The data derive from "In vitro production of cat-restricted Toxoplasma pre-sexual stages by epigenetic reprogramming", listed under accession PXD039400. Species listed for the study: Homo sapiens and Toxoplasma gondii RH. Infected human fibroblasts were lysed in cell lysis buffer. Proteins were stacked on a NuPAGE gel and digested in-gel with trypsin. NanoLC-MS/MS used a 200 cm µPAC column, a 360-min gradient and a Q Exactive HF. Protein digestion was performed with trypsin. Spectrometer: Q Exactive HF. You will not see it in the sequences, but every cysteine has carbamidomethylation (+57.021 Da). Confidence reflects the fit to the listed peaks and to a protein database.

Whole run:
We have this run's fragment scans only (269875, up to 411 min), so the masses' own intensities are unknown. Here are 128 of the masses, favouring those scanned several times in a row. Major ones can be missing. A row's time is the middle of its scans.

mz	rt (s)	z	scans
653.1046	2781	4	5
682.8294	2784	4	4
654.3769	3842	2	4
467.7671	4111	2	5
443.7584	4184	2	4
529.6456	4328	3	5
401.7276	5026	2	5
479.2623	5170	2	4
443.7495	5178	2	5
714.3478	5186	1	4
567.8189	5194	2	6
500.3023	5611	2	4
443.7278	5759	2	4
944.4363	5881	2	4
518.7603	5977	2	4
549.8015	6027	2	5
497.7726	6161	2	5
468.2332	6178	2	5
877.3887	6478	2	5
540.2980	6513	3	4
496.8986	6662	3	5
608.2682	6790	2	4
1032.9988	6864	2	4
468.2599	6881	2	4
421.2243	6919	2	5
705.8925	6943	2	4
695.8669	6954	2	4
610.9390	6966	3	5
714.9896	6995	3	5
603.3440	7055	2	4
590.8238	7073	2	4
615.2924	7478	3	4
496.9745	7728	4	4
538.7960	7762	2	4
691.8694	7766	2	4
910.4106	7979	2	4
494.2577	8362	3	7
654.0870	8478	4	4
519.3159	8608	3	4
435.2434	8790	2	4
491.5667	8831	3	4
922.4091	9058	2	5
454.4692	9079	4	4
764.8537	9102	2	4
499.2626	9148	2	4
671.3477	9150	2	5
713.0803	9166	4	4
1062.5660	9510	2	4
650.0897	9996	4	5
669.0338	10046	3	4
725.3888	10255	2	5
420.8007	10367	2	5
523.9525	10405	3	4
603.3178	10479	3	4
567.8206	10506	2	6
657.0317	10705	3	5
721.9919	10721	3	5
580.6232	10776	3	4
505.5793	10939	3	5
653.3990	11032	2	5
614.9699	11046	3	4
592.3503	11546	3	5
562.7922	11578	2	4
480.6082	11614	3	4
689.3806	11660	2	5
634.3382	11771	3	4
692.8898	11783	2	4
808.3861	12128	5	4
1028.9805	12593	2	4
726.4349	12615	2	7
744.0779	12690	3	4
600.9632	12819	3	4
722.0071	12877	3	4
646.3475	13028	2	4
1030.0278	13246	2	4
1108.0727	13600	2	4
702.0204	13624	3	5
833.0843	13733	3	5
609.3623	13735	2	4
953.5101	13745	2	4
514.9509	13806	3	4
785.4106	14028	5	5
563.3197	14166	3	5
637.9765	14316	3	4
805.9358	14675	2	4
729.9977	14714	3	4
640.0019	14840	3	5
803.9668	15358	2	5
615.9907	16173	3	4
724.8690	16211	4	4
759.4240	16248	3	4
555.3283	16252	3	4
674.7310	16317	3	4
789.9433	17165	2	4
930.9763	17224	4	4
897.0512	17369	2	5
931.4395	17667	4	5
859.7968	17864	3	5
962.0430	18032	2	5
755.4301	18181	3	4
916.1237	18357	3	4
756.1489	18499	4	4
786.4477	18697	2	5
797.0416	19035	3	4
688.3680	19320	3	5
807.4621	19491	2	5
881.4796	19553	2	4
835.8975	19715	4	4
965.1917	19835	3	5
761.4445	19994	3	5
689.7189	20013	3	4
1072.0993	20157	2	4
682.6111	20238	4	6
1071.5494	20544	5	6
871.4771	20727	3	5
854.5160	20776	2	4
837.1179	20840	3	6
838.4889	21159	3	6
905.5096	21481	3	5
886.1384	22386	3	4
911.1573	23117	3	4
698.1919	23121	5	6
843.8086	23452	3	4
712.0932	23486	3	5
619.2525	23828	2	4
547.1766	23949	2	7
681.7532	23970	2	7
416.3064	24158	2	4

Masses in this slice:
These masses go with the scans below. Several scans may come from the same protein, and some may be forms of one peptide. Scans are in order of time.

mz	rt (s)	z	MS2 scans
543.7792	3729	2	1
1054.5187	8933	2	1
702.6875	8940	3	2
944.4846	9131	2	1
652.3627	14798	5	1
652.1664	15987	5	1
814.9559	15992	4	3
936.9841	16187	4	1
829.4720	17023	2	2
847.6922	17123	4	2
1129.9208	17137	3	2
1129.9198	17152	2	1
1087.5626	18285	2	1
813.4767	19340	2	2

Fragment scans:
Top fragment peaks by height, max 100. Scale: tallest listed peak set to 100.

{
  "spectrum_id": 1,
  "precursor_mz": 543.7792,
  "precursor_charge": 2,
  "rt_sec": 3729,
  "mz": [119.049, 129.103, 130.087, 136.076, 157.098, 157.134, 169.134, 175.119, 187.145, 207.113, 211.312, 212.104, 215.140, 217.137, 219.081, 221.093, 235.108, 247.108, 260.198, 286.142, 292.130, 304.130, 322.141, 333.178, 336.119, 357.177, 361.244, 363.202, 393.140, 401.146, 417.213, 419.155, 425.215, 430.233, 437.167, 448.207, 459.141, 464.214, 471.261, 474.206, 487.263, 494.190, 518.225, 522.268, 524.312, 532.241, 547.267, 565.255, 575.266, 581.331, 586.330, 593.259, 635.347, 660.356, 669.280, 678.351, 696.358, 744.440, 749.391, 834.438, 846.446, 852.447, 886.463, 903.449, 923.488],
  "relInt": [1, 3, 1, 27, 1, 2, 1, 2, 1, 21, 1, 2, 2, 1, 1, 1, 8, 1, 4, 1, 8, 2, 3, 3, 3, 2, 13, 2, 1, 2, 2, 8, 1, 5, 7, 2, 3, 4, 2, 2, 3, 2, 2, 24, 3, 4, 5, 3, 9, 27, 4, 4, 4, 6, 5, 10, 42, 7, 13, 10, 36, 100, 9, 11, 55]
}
Plausible peptides:
1) YAGVDGYTIK: very high, 99%
From: Enoyl-acyl carrier reductase (BN1205_000410, A0A0F7VDP1, Toxoplasma gondii)
Peaks accounted for:
ion	m/z
y2	260.198
y3	361.244
y4	524.312
y5	581.331
y6	696.358
y8	852.447
y9	923.488
b2	235.108
b3	292.130
y1-H2O	129.103
y1-NH3	130.087
y6-H2O	678.351
y8-H2O	834.438
a2	207.113
GV internal	157.098
TI-CO internal	187.145
TI internal	215.140
GY internal	221.093
GYT-H2O internal	304.130
GYT internal	322.141
DGY internal	336.119
DGYT internal	437.167
imm Y	136.076

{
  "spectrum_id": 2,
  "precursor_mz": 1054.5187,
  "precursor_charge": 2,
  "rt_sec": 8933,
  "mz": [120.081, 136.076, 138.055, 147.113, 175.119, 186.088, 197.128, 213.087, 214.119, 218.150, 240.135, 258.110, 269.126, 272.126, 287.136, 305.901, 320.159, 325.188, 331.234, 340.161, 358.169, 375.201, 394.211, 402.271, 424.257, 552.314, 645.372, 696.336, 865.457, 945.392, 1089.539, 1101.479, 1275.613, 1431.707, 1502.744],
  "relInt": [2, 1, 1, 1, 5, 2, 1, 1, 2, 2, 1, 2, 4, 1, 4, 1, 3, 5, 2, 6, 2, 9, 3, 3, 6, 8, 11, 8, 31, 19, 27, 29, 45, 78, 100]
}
Plausible peptides:
1) GQTAFVAGVADSHGYGWAIAK via the M+2 peak: high, 90%
From: Enoyl-acyl carrier reductase (BN1205_000410, A0A0F7VDP1, Toxoplasma gondii)
Peaks accounted for:
ion	m/z
y1	147.113
y2	218.150
y3	331.234
y4	402.271
y6	645.372
y8	865.457
y10	1089.539
y12	1275.613
y14	1431.707
y15	1502.744
b2	186.088
b3	287.136
b4	358.169
b3-H2O	269.126
b4-H2O	340.161
TAF internal	320.159
FVAG internal	375.201
imm F	120.081
imm Y	136.076

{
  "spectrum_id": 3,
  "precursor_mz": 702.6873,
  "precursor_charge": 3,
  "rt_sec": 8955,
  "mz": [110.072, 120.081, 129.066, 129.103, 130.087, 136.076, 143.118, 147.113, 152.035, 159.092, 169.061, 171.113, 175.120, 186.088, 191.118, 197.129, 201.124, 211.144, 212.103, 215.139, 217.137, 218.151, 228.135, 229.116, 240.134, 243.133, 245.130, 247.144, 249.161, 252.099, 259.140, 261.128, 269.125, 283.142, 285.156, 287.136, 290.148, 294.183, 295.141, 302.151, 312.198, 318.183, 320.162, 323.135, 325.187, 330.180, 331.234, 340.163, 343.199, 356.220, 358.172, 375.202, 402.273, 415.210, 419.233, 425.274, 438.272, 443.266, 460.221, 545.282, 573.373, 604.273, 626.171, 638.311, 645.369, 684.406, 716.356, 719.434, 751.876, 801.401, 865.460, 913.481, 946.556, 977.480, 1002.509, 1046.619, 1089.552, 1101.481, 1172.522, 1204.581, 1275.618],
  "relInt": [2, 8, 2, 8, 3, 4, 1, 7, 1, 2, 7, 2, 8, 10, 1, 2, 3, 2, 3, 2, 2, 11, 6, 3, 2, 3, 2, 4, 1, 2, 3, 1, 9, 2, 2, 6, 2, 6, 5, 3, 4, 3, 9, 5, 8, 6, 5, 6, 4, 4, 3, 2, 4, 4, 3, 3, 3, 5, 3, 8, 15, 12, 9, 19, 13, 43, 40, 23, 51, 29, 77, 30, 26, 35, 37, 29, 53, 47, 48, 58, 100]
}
Plausible peptides:
1) GQTAFVAGVADSHGYGWAIAK: very high, 99%
From: Enoyl-acyl carrier reductase (BN1205_000410, A0A0F7VDP1, Toxoplasma gondii)
Peaks accounted for:
ion	m/z
y1	147.113
y2	218.151
y3	331.234
y4	402.273
y6	645.369
y8	865.460
y9	1002.509
y10	1089.552
y10++	545.282
y11	1204.581
y12	1275.618
y12++	638.311
y14++	716.356
y15++	751.876
y16++	801.401
b2	186.088
b3	287.136
b4	358.172
y1-H2O	129.103
y1-NH3	130.087
y2-NH3	201.124
b2-NH3	169.061
b3-H2O	269.125
b4-H2O	340.163
a3	259.140
a4	330.180
AG internal	129.066
VA-CO internal	143.118
VA internal	171.113
VAG internal	228.135
FV internal	247.144
TAF-H2O internal	302.151
AFV internal	318.183
TAF internal	320.162
FVAG internal	375.202
TAFV internal	419.233
imm H	110.072
imm F	120.081
imm Y	136.076
imm W	159.092

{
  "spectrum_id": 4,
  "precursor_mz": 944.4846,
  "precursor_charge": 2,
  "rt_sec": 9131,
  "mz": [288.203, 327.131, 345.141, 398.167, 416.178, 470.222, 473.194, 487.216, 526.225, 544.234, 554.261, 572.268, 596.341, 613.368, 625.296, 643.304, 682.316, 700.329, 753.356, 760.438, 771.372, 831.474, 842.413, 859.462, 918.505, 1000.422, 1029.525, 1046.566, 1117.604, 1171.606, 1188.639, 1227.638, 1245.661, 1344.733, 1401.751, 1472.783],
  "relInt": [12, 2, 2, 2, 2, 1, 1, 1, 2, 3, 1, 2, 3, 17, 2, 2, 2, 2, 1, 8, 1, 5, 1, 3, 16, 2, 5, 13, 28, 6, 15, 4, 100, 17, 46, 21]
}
Plausible peptides:
1) AADSAAGVGAAQSAFPIDLR: very high, 99%
From: Enoyl-acyl carrier reductase (BN1205_000410, A0A0F7VDP1, Toxoplasma gondii)
Peaks accounted for:
ion	m/z
y2	288.203
y5	613.368
y6	760.438
y7	831.474
y8	918.505
y9	1046.566
y10	1117.604
y11	1188.639
y12	1245.661
y13	1344.733
y14	1401.751
y15	1472.783
b4	345.141
b5	416.178
b6	487.216
b7	544.234
b8	643.304
b9	700.329
b10	771.372
y5-NH3	596.341
y11-NH3	1171.606
b4-H2O	327.131
b5-H2O	398.167
b7-H2O	526.225
b8-H2O	625.296
b9-H2O	682.316
b10-H2O	753.356

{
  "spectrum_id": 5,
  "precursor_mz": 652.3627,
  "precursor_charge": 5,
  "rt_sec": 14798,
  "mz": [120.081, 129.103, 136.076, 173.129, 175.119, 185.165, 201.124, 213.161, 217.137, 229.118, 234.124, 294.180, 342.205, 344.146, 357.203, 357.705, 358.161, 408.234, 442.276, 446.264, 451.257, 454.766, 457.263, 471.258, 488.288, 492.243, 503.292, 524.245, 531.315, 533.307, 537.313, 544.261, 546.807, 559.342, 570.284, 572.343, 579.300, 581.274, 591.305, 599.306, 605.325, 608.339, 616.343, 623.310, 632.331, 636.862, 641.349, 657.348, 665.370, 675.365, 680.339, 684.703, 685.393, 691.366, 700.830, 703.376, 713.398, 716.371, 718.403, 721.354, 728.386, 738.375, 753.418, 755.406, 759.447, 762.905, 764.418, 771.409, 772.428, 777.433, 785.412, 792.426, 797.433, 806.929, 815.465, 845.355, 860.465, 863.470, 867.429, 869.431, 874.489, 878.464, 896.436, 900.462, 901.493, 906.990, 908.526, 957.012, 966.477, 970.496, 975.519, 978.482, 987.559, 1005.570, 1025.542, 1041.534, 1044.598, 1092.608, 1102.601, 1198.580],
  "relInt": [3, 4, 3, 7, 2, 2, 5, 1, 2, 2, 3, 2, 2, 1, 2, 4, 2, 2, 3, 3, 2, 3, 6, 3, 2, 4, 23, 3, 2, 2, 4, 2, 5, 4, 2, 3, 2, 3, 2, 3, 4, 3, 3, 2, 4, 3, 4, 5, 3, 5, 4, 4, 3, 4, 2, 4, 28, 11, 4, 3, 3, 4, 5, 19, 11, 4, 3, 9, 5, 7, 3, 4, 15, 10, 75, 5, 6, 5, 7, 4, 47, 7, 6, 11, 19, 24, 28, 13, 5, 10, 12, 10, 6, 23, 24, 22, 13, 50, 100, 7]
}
Plausible peptides:
1) VKQDLGNIDILVHSLAN(deam)GPEVTKPLLETSR: high, 95%
From: Enoyl-acyl carrier reductase (BN1205_000410, A0A0F7VDP1, Toxoplasma gondii)
Peaks accounted for:
ion	m/z
y1	175.119
y4	492.243
y5	605.325
y6	718.403
y7	815.465
y7++	408.234
y9	1044.598
y10++	572.343
y11++	636.862
y12++	685.393
y12+++	457.263
y14++	771.409
y15++	806.929
y16++	863.470
y17++	906.990
y18++	975.519
y22+++	797.433
b4	471.258
b6	641.349
b7	755.406
b22+++	772.428
y14-NH3++	762.905
b7-NH3	738.375
b9-NH3	966.477
IDI internal	342.205

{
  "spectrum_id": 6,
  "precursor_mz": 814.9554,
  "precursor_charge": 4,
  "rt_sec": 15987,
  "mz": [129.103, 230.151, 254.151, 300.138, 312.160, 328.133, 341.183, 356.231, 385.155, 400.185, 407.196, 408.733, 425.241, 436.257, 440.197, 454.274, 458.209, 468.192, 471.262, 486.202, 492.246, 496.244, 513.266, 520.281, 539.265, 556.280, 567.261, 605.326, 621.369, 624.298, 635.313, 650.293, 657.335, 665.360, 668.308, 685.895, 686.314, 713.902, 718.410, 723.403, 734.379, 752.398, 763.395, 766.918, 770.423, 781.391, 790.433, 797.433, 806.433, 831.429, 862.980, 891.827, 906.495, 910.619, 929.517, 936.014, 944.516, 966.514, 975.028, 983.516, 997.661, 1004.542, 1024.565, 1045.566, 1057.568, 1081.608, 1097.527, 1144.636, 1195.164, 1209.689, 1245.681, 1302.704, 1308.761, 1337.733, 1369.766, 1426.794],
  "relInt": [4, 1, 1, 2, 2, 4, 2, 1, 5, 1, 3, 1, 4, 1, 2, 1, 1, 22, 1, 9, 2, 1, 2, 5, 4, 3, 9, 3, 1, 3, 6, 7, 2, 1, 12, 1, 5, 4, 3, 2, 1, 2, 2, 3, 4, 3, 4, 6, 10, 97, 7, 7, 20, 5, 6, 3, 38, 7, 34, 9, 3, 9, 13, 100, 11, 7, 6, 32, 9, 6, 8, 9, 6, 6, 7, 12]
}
Relative to scan 5, this peptide measures about 0.98 Da lighter. Shared peaks include scan 5's b4, y4, y5 and y6. Moved by the same mass, divided by the ion's charge: scan 5's y15++ to 806.433, y16++ to 862.980, y17++ to 906.495, y18++ to 975.028.
Plausible peptides:
1) VKQDLGNIDILVHSLANGPEVTKPLLETSR: very high, 99%
From: Enoyl-acyl carrier reductase (BN1205_000410, A0A0F7VDP1, Toxoplasma gondii)
Peaks accounted for:
ion	m/z
y4	492.246
y5	605.326
y6	718.410
y12	1369.766
y13	1426.794
y13++	713.902
y15++	806.433
y16++	862.980
y17++	906.495
y18++	975.028
y19++	1024.565
y22++	1195.164
y25+++	891.827
y26+++	929.517
b3	356.231
b4	471.262
b9	983.516
b11	1209.689
b12	1308.761
b13++	723.403
b14++	766.918
b18++	944.516
b20++	1057.568
y15-H2O++	797.433
y18-NH3++	966.514
b18-NH3++	936.014
DLGN internal	400.185

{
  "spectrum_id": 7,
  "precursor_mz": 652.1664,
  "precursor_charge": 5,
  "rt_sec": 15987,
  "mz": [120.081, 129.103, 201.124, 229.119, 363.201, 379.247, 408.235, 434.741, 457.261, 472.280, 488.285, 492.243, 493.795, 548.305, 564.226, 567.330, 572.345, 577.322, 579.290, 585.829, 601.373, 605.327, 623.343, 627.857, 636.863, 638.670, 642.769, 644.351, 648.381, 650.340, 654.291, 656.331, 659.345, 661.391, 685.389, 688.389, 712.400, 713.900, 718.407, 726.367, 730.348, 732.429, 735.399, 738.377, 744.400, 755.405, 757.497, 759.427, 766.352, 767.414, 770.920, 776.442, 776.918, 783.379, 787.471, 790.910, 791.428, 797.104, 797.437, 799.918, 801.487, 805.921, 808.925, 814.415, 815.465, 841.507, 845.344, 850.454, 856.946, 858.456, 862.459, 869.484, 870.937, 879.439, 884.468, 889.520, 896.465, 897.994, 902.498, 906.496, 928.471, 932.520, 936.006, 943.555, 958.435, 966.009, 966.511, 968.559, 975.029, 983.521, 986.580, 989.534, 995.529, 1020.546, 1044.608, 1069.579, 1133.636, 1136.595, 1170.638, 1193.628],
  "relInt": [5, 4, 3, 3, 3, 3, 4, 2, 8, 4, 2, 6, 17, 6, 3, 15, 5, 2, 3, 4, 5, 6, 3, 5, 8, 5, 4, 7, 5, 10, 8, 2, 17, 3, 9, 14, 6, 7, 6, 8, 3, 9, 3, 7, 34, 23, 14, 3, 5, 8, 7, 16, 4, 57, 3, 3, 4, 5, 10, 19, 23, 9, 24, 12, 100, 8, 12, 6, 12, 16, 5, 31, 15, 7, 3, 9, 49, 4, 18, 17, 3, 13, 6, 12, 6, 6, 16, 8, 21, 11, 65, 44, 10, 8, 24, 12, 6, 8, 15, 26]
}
The same neutral mass as scan 6, at another charge and at about the same time. The peaks in common include scan 6's b9, y4, y5, y6, y13++, y17++ and y18++.
Plausible peptides:
1) VKQDLGNIDILVHSLANGPEVTKPLLETSR: very high, 99%
From: Enoyl-acyl carrier reductase (BN1205_000410, A0A0F7VDP1, Toxoplasma gondii)
Peaks accounted for:
ion	m/z
y3	363.201
y4	492.243
y5	605.327
y6	718.407
y7	815.465
y7++	408.235
y8	943.555
y8++	472.280
y9	1044.608
y10++	572.345
y11++	636.863
y12++	685.389
y12+++	457.261
y13++	713.900
y14++	770.920
y17++	906.496
y18++	975.029
y22+++	797.104
b7	755.405
b9	983.521
y11-H2O++	627.857
y17-NH3++	897.994
y18-NH3++	966.511
b7-NH3	738.377
b18-NH3++	936.006
y22+++ isotope	797.437

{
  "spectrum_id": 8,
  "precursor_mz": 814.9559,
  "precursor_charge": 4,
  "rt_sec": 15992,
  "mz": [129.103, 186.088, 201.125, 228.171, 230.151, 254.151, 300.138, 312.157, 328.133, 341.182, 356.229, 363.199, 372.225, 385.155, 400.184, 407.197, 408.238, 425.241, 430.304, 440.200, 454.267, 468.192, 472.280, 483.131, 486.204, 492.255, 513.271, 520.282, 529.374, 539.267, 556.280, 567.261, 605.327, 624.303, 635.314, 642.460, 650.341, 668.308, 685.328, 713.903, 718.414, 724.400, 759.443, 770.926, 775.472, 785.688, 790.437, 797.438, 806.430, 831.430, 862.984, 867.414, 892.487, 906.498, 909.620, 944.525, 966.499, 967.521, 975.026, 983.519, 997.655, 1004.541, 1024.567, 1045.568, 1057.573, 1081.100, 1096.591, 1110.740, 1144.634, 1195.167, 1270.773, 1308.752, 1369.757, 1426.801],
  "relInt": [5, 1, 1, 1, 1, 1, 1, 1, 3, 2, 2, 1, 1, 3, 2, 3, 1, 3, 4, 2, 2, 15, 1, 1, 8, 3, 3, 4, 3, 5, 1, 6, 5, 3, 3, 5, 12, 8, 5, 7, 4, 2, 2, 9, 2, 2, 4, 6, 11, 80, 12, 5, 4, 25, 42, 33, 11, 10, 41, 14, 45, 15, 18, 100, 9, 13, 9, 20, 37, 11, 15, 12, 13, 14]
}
The same neutral mass as scan 7, in a different charge state and at about the same time. Shared peaks include that scan's y5, y6, y7++, y8++, y13++, y14++, y17++ and y18++.
Plausible peptides:
1) VKQDLGNIDILVHSLANGPEVTKPLLETSR: very high, 99%
From: Enoyl-acyl carrier reductase (BN1205_000410, A0A0F7VDP1, Toxoplasma gondii)
Peaks accounted for:
ion	m/z
y3	363.199
y5	605.327
y6	718.414
y7++	408.238
y8++	472.280
y12	1369.757
y13	1426.801
y13++	713.903
y14++	770.926
y15++	806.430
y16++	862.984
y17++	906.498
y18++	975.026
y18+++	650.341
y19++	1024.567
y20++	1081.100
y22++	1195.167
b2	228.171
b3	356.229
b9	983.519
b9++	492.255
b10	1096.591
b12	1308.752
b18++	944.525
b20++	1057.573
y7-H2O	797.438
b9-NH3	966.499
DLGN internal	400.184
Probably co-isolated: NAGNCLSPAVIVGLLK/2 at m/z 813.46, with b2 186.088, y4 430.304, y5 529.374, y6 642.460, y9 909.620

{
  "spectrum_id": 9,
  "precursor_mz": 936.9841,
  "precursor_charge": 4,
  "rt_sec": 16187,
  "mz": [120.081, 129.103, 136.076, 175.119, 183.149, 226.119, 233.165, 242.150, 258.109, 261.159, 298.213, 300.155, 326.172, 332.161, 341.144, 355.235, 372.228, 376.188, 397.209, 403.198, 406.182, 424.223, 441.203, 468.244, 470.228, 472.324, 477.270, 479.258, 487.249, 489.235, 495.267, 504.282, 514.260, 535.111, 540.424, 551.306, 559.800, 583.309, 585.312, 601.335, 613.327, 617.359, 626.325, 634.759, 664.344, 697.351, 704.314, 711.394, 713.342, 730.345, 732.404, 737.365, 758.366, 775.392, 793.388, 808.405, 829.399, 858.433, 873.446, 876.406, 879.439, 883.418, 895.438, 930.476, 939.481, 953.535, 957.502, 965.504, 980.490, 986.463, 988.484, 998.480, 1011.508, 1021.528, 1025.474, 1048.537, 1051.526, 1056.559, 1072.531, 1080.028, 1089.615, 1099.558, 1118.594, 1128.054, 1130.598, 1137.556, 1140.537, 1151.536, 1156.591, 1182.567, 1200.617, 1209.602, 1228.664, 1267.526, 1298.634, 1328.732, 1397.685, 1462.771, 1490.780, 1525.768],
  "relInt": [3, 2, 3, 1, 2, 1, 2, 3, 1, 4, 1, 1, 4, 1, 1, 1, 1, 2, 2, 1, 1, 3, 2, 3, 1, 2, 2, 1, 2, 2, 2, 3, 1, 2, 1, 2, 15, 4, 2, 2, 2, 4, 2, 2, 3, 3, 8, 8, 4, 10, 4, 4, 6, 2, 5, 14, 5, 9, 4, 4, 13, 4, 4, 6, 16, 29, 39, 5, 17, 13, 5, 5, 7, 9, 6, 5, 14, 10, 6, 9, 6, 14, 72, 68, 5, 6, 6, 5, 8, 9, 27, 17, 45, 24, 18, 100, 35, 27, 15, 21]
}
Plausible peptides:
1) KLPDGSLIEFAGVYPLDAAFDKPEDVPQDIKDNK: high, 90%
From: Enoyl-acyl carrier reductase (BN1205_000410, A0A0F7VDP1, Toxoplasma gondii)
Peaks accounted for:
ion	m/z
y2	261.159
y3	376.188
y4	504.282
y5	617.359
y8	957.502
y8++	479.258
y9	1056.559
y12	1397.685
y13	1525.768
y20++	1128.054
y21++	1209.602
b7	711.394
b9	953.535
b9++	477.270
b12	1228.664
b14	1490.780
y1-H2O	129.103
y4-NH3	487.249
y8-H2O	939.481
DAA internal	258.109
LDA internal	300.155
LPD internal	326.172
PQD internal	341.144
PLDA internal	397.209
PLDAA internal	468.244
DKPE internal	470.228
YPLD internal	489.235
PDGSLI internal	583.309
PQDIKD internal	697.351
imm F	120.081
imm Y	136.076

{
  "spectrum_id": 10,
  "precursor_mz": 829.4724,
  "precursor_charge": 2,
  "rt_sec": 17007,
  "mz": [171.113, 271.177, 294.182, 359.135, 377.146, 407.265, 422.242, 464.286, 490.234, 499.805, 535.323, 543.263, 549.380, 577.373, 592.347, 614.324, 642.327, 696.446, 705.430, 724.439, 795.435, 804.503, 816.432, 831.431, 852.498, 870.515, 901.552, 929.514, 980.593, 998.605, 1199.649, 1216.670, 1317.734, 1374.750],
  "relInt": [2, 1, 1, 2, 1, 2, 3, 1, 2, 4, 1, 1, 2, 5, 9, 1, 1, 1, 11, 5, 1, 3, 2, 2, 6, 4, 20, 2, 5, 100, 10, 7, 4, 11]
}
Plausible peptides:
1) VALGTW(diox)PPVLGLFQK: high, 90%
From: Enoyl-acyl carrier reductase (BN1205_000410, A0A0F7VDP1, Toxoplasma gondii)
Peaks accounted for:
ion	m/z
y3	422.242
y4	535.323
y5	592.347
y6	705.430
y7	804.503
y8	901.552
y9	998.605
y9++	499.805
y10	1216.670
y11	1317.734
y12	1374.750
b2	171.113
y10-NH3	1199.649
b6-H2O	642.327
PPV internal	294.182
GTW(diox)-H2O internal	359.135
GTW(diox) internal	377.146
PPVL internal	407.265
PPVLG internal	464.286
LGTW(diox) internal	490.234
PPVLGL internal	577.373

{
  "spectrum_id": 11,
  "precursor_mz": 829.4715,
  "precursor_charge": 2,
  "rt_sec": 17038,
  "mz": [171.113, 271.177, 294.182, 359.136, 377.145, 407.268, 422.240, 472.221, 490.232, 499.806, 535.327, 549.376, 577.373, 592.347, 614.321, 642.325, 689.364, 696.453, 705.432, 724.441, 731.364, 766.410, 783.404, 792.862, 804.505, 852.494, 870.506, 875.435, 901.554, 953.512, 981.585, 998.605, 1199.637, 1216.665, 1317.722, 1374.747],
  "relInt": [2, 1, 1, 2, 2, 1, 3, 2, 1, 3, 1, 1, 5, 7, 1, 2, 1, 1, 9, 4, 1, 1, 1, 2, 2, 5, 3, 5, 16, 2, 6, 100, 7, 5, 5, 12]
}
The same precursor as scan 10. Shared peaks include that scan's y6, y7, y8, y9, y9++, y10, y11 and y12.
Plausible peptides:
1) VALGTW(diox)PPVLGLFQK: high, 90%
From: Enoyl-acyl carrier reductase (BN1205_000410, A0A0F7VDP1, Toxoplasma gondii)
Peaks accounted for:
ion	m/z
y3	422.240
y4	535.327
y5	592.347
y6	705.432
y7	804.505
y8	901.554
y9	998.605
y9++	499.806
y10	1216.665
y11	1317.722
y12	1374.747
b2	171.113
b9	953.512
y9-NH3	981.585
b6-H2O	642.325
PPV internal	294.182
GTW(diox)-H2O internal	359.136
GTW(diox) internal	377.145
PPVL internal	407.268
LGTW(diox) internal	490.232
PPVLGL internal	577.373

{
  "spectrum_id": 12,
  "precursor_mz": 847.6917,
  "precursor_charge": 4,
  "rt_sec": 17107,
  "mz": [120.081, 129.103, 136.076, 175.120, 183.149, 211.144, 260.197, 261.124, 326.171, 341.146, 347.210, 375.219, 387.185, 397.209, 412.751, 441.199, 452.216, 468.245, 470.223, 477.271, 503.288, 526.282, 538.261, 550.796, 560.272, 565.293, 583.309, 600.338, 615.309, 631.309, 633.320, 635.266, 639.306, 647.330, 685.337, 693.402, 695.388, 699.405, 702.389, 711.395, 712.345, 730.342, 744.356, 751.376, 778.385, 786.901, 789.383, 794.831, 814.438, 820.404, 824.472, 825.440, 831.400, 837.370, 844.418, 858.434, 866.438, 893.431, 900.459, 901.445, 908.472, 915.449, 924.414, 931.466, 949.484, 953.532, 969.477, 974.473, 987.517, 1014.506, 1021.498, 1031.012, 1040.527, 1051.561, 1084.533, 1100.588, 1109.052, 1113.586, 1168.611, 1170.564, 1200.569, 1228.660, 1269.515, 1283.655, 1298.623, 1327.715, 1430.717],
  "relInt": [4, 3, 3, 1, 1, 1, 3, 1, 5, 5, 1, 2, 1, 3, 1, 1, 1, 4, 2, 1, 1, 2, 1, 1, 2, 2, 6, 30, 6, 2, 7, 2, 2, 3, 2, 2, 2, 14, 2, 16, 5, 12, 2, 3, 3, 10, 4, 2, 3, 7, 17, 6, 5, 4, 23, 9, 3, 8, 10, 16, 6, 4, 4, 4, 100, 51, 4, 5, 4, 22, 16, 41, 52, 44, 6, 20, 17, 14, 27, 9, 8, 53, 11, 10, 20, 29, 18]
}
Against scan 9, this peptide measures about 357.17 Da lighter. The peaks in common include that scan's b7, b9, b9++ and b12. Moved by the same mass: that scan's y5 to 260.197 (y2 here), y8 to 600.338 (y5 here), y9 to 699.405 (y6 here), y12 to 1040.527 (y9 here), y13 to 1168.611 (y10 here).
Plausible peptides:
1) KLPDGSLIEFAGVYPLDAAFDKPEDVPQDIK: very high, 99%
From: Enoyl-acyl carrier reductase (BN1205_000410, A0A0F7VDP1, Toxoplasma gondii)
Peaks accounted for:
ion	m/z
y2	260.197
y3	375.219
y4	503.288
y5	600.338
y6	699.405
y7	814.438
y9	1040.527
y10	1168.611
y11	1283.655
y12	1430.717
y13++	751.376
y14++	786.901
y15++	844.418
y17++	949.484
y17+++	633.320
y18++	1031.012
y20++	1109.052
b7	711.395
b8	824.472
b8++	412.751
b9	953.532
b9++	477.271
b10	1100.588
b10++	550.796
b12	1228.660
b13	1327.715
b17++	908.472
y1-H2O	129.103
y5-NH3	583.309
y14-NH3++	778.385
b7-H2O	693.402
LP-CO internal	183.149
LP internal	211.144
YP internal	261.124
LPD internal	326.171
PQD internal	341.146
PLDA internal	397.209
PEDV internal	441.199
PLDAA internal	468.245
DKPE internal	470.223
imm F	120.081
imm Y	136.076

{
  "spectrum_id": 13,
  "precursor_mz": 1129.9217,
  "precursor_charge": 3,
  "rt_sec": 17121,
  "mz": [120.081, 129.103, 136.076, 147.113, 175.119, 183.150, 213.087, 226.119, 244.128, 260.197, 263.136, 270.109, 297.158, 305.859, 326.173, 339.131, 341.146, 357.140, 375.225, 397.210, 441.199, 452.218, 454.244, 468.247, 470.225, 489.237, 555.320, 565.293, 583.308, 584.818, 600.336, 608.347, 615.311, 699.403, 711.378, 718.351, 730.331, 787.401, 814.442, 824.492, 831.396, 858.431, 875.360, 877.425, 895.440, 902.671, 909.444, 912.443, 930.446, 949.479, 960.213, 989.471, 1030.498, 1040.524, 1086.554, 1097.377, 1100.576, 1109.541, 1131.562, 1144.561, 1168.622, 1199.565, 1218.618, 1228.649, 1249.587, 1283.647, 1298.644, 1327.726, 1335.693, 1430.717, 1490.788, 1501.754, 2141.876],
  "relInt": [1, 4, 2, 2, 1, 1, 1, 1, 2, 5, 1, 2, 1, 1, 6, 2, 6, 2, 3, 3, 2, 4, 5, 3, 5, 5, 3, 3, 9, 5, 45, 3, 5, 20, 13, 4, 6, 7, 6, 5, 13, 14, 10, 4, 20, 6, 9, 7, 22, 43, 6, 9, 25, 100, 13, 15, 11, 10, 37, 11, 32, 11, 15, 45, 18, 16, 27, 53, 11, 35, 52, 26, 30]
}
Same neutral mass as scan 12, at another charge and at about the same time. The peaks in common include scan 12's y5, y6, y7, y9, y10, y11, y12 and y17++.
Plausible peptides:
1) KLPDGSLIEFAGVYPLDAAFDKPEDVPQDIK: very high, 99%
From: Enoyl-acyl carrier reductase (BN1205_000410, A0A0F7VDP1, Toxoplasma gondii)
Peaks accounted for:
ion	m/z
y1	147.113
y2	260.197
y3	375.225
y5	600.336
y6	699.403
y7	814.442
y9	1040.524
y10	1168.622
y10++	584.818
y11	1283.647
y12	1430.717
y13	1501.754
y17++	949.479
y21++	1144.561
b8	824.492
b12	1228.649
b13	1327.726
b14	1490.788
y1-H2O	129.103
y5-NH3	583.308
PD internal	213.087
PQ internal	226.119
DK internal	244.128
PDG internal	270.109
LPD internal	326.173
PQD internal	341.146
PDGS internal	357.140
PLDA internal	397.210
PEDV internal	441.199
PLDAA internal	468.247
DKPE internal	470.225
YPLD internal	489.237
PLDAAF internal	615.311
imm F	120.081
imm Y	136.076

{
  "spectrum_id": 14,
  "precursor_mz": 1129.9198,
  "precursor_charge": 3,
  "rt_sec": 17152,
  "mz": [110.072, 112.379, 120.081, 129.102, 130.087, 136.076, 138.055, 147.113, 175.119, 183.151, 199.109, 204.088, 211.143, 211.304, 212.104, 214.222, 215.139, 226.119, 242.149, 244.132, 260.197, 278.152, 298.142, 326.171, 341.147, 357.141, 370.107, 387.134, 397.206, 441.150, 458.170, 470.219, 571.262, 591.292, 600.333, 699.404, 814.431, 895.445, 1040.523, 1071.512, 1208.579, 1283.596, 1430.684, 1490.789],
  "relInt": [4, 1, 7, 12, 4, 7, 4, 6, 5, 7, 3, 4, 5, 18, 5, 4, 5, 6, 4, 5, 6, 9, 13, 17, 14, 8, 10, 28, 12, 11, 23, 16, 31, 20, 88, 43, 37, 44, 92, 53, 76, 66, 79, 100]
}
Same neutral mass as scan 12, at another charge. The peaks in common include scan 12's y2, y5, y6, y7 and y9.
Plausible peptides:
1) KLPDGSLIEFAGVYPLDAAFDKPEDVPQDIK: low, 60%
2) none of these: low, 40%
From: Enoyl-acyl carrier reductase (BN1205_000410, A0A0F7VDP1, Toxoplasma gondii), if the peptide is right
Peaks accounted for:
ion	m/z
y1	147.113
y2	260.197
y5	600.333
y6	699.404
y7	814.431
y9	1040.523
b14	1490.789
y1-H2O	129.102
y1-NH3	130.087
LPD internal	326.171
PQD internal	341.147
PDGS internal	357.141
PLDA internal	397.206
imm F	120.081
imm Y	136.076

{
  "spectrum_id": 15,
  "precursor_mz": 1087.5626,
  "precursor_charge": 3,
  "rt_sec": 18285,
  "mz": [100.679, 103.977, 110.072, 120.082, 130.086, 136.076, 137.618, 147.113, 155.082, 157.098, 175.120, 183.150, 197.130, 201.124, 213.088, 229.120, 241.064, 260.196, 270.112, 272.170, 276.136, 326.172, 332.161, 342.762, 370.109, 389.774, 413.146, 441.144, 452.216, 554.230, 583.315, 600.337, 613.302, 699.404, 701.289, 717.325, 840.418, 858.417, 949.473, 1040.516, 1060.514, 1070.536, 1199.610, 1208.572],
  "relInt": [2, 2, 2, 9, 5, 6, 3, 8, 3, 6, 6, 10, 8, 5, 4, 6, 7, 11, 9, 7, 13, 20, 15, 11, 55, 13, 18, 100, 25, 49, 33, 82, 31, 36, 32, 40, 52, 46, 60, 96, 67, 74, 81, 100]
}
Plausible peptides:
1) LPDGSLIEFAGVYPLDAAFDKPEDVPQDIK via the M+1 peak: high, 90%
From: Enoyl-acyl carrier reductase (BN1205_000410, A0A0F7VDP1, Toxoplasma gondii)
Peaks accounted for:
ion	m/z
y1	147.113
y2	260.196
y5	600.337
y6	699.404
y9	1040.516
y17++	949.473
b3	326.172
b6	583.315
b12	1199.610
y1-NH3	130.086
b5-H2O	452.216
a2	183.150
FAG internal	276.136
imm F	120.082
imm Y	136.076

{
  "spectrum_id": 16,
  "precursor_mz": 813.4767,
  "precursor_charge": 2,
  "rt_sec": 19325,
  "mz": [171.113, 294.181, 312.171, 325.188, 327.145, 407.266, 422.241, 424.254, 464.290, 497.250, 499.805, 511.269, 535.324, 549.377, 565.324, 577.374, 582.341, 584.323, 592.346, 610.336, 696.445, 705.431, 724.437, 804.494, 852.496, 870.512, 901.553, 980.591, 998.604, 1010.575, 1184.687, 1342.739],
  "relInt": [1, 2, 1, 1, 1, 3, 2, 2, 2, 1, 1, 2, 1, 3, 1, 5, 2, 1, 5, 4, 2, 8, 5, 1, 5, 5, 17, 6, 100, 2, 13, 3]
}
Against scan 11, the neutral mass is about 31.99 Da lighter. Recurring here: that scan's y3, y4, y5, y6, y7, y8, y9 and y9++. Shifted by that mass: that scan's y10 to 1184.687.
Plausible peptides:
1) VALGTWPPVLGLFQK: very high, 98%
From: Enoyl-acyl carrier reductase (BN1205_000410, A0A0F7VDP1, Toxoplasma gondii)
Peaks accounted for:
ion	m/z
y3	422.241
y4	535.324
y5	592.346
y6	705.431
y7	804.494
y8	901.553
y9	998.604
y9++	499.805
y10	1184.687
b2	171.113
b5-H2O	424.254
b6-H2O	610.336
PPV internal	294.181
PPVL internal	407.266
PPVLG internal	464.290
PPVLGL internal	577.374

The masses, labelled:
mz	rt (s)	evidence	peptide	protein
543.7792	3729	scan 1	YAGVDGYTIK	Enoyl-acyl carrier reductase (A0A0F7VDP1)
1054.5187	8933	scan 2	GQTAFVAGVADSHGYGWAIAK via the M+2 peak	Enoyl-acyl carrier reductase (A0A0F7VDP1)
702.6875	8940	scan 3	GQTAFVAGVADSHGYGWAIAK	Enoyl-acyl carrier reductase (A0A0F7VDP1)
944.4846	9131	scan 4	AADSAAGVGAAQSAFPIDLR	Enoyl-acyl carrier reductase (A0A0F7VDP1)
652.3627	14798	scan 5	VKQDLGNIDILVHSLAN(deam)GPEVTKPLLETSR	Enoyl-acyl carrier reductase (A0A0F7VDP1)
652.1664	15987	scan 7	VKQDLGNIDILVHSLANGPEVTKPLLETSR	Enoyl-acyl carrier reductase (A0A0F7VDP1)
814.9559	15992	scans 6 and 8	VKQDLGNIDILVHSLANGPEVTKPLLETSR	Enoyl-acyl carrier reductase (A0A0F7VDP1)
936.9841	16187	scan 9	KLPDGSLIEFAGVYPLDAAFDKPEDVPQDIKDNK	Enoyl-acyl carrier reductase (A0A0F7VDP1)
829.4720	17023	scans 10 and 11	VALGTW(diox)PPVLGLFQK	Enoyl-acyl carrier reductase (A0A0F7VDP1)
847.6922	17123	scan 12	KLPDGSLIEFAGVYPLDAAFDKPEDVPQDIK	Enoyl-acyl carrier reductase (A0A0F7VDP1)
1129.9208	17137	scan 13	KLPDGSLIEFAGVYPLDAAFDKPEDVPQDIK	Enoyl-acyl carrier reductase (A0A0F7VDP1)
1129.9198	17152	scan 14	KLPDGSLIEFAGVYPLDAAFDKPEDVPQDIK (uncertain)	Enoyl-acyl carrier reductase (A0A0F7VDP1), if the peptide is right
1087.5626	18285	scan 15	LPDGSLIEFAGVYPLDAAFDKPEDVPQDIK via the M+1 peak	Enoyl-acyl carrier reductase (A0A0F7VDP1)
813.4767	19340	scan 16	VALGTWPPVLGLFQK	Enoyl-acyl carrier reductase (A0A0F7VDP1)

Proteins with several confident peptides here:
- Scans 1, 2, 3, 4, 5, 6, 7, 8, 9, 10, 11, 12, 13, 15 and 16: 8 peptides of Enoyl-acyl carrier reductase (BN1205_000410, A0A0F7VDP1, Toxoplasma gondii). These scans cover residues 91-131, 140-154, 166-199, 201-210 and 216-245 of its 417 residues. Scan 14 may belong here too.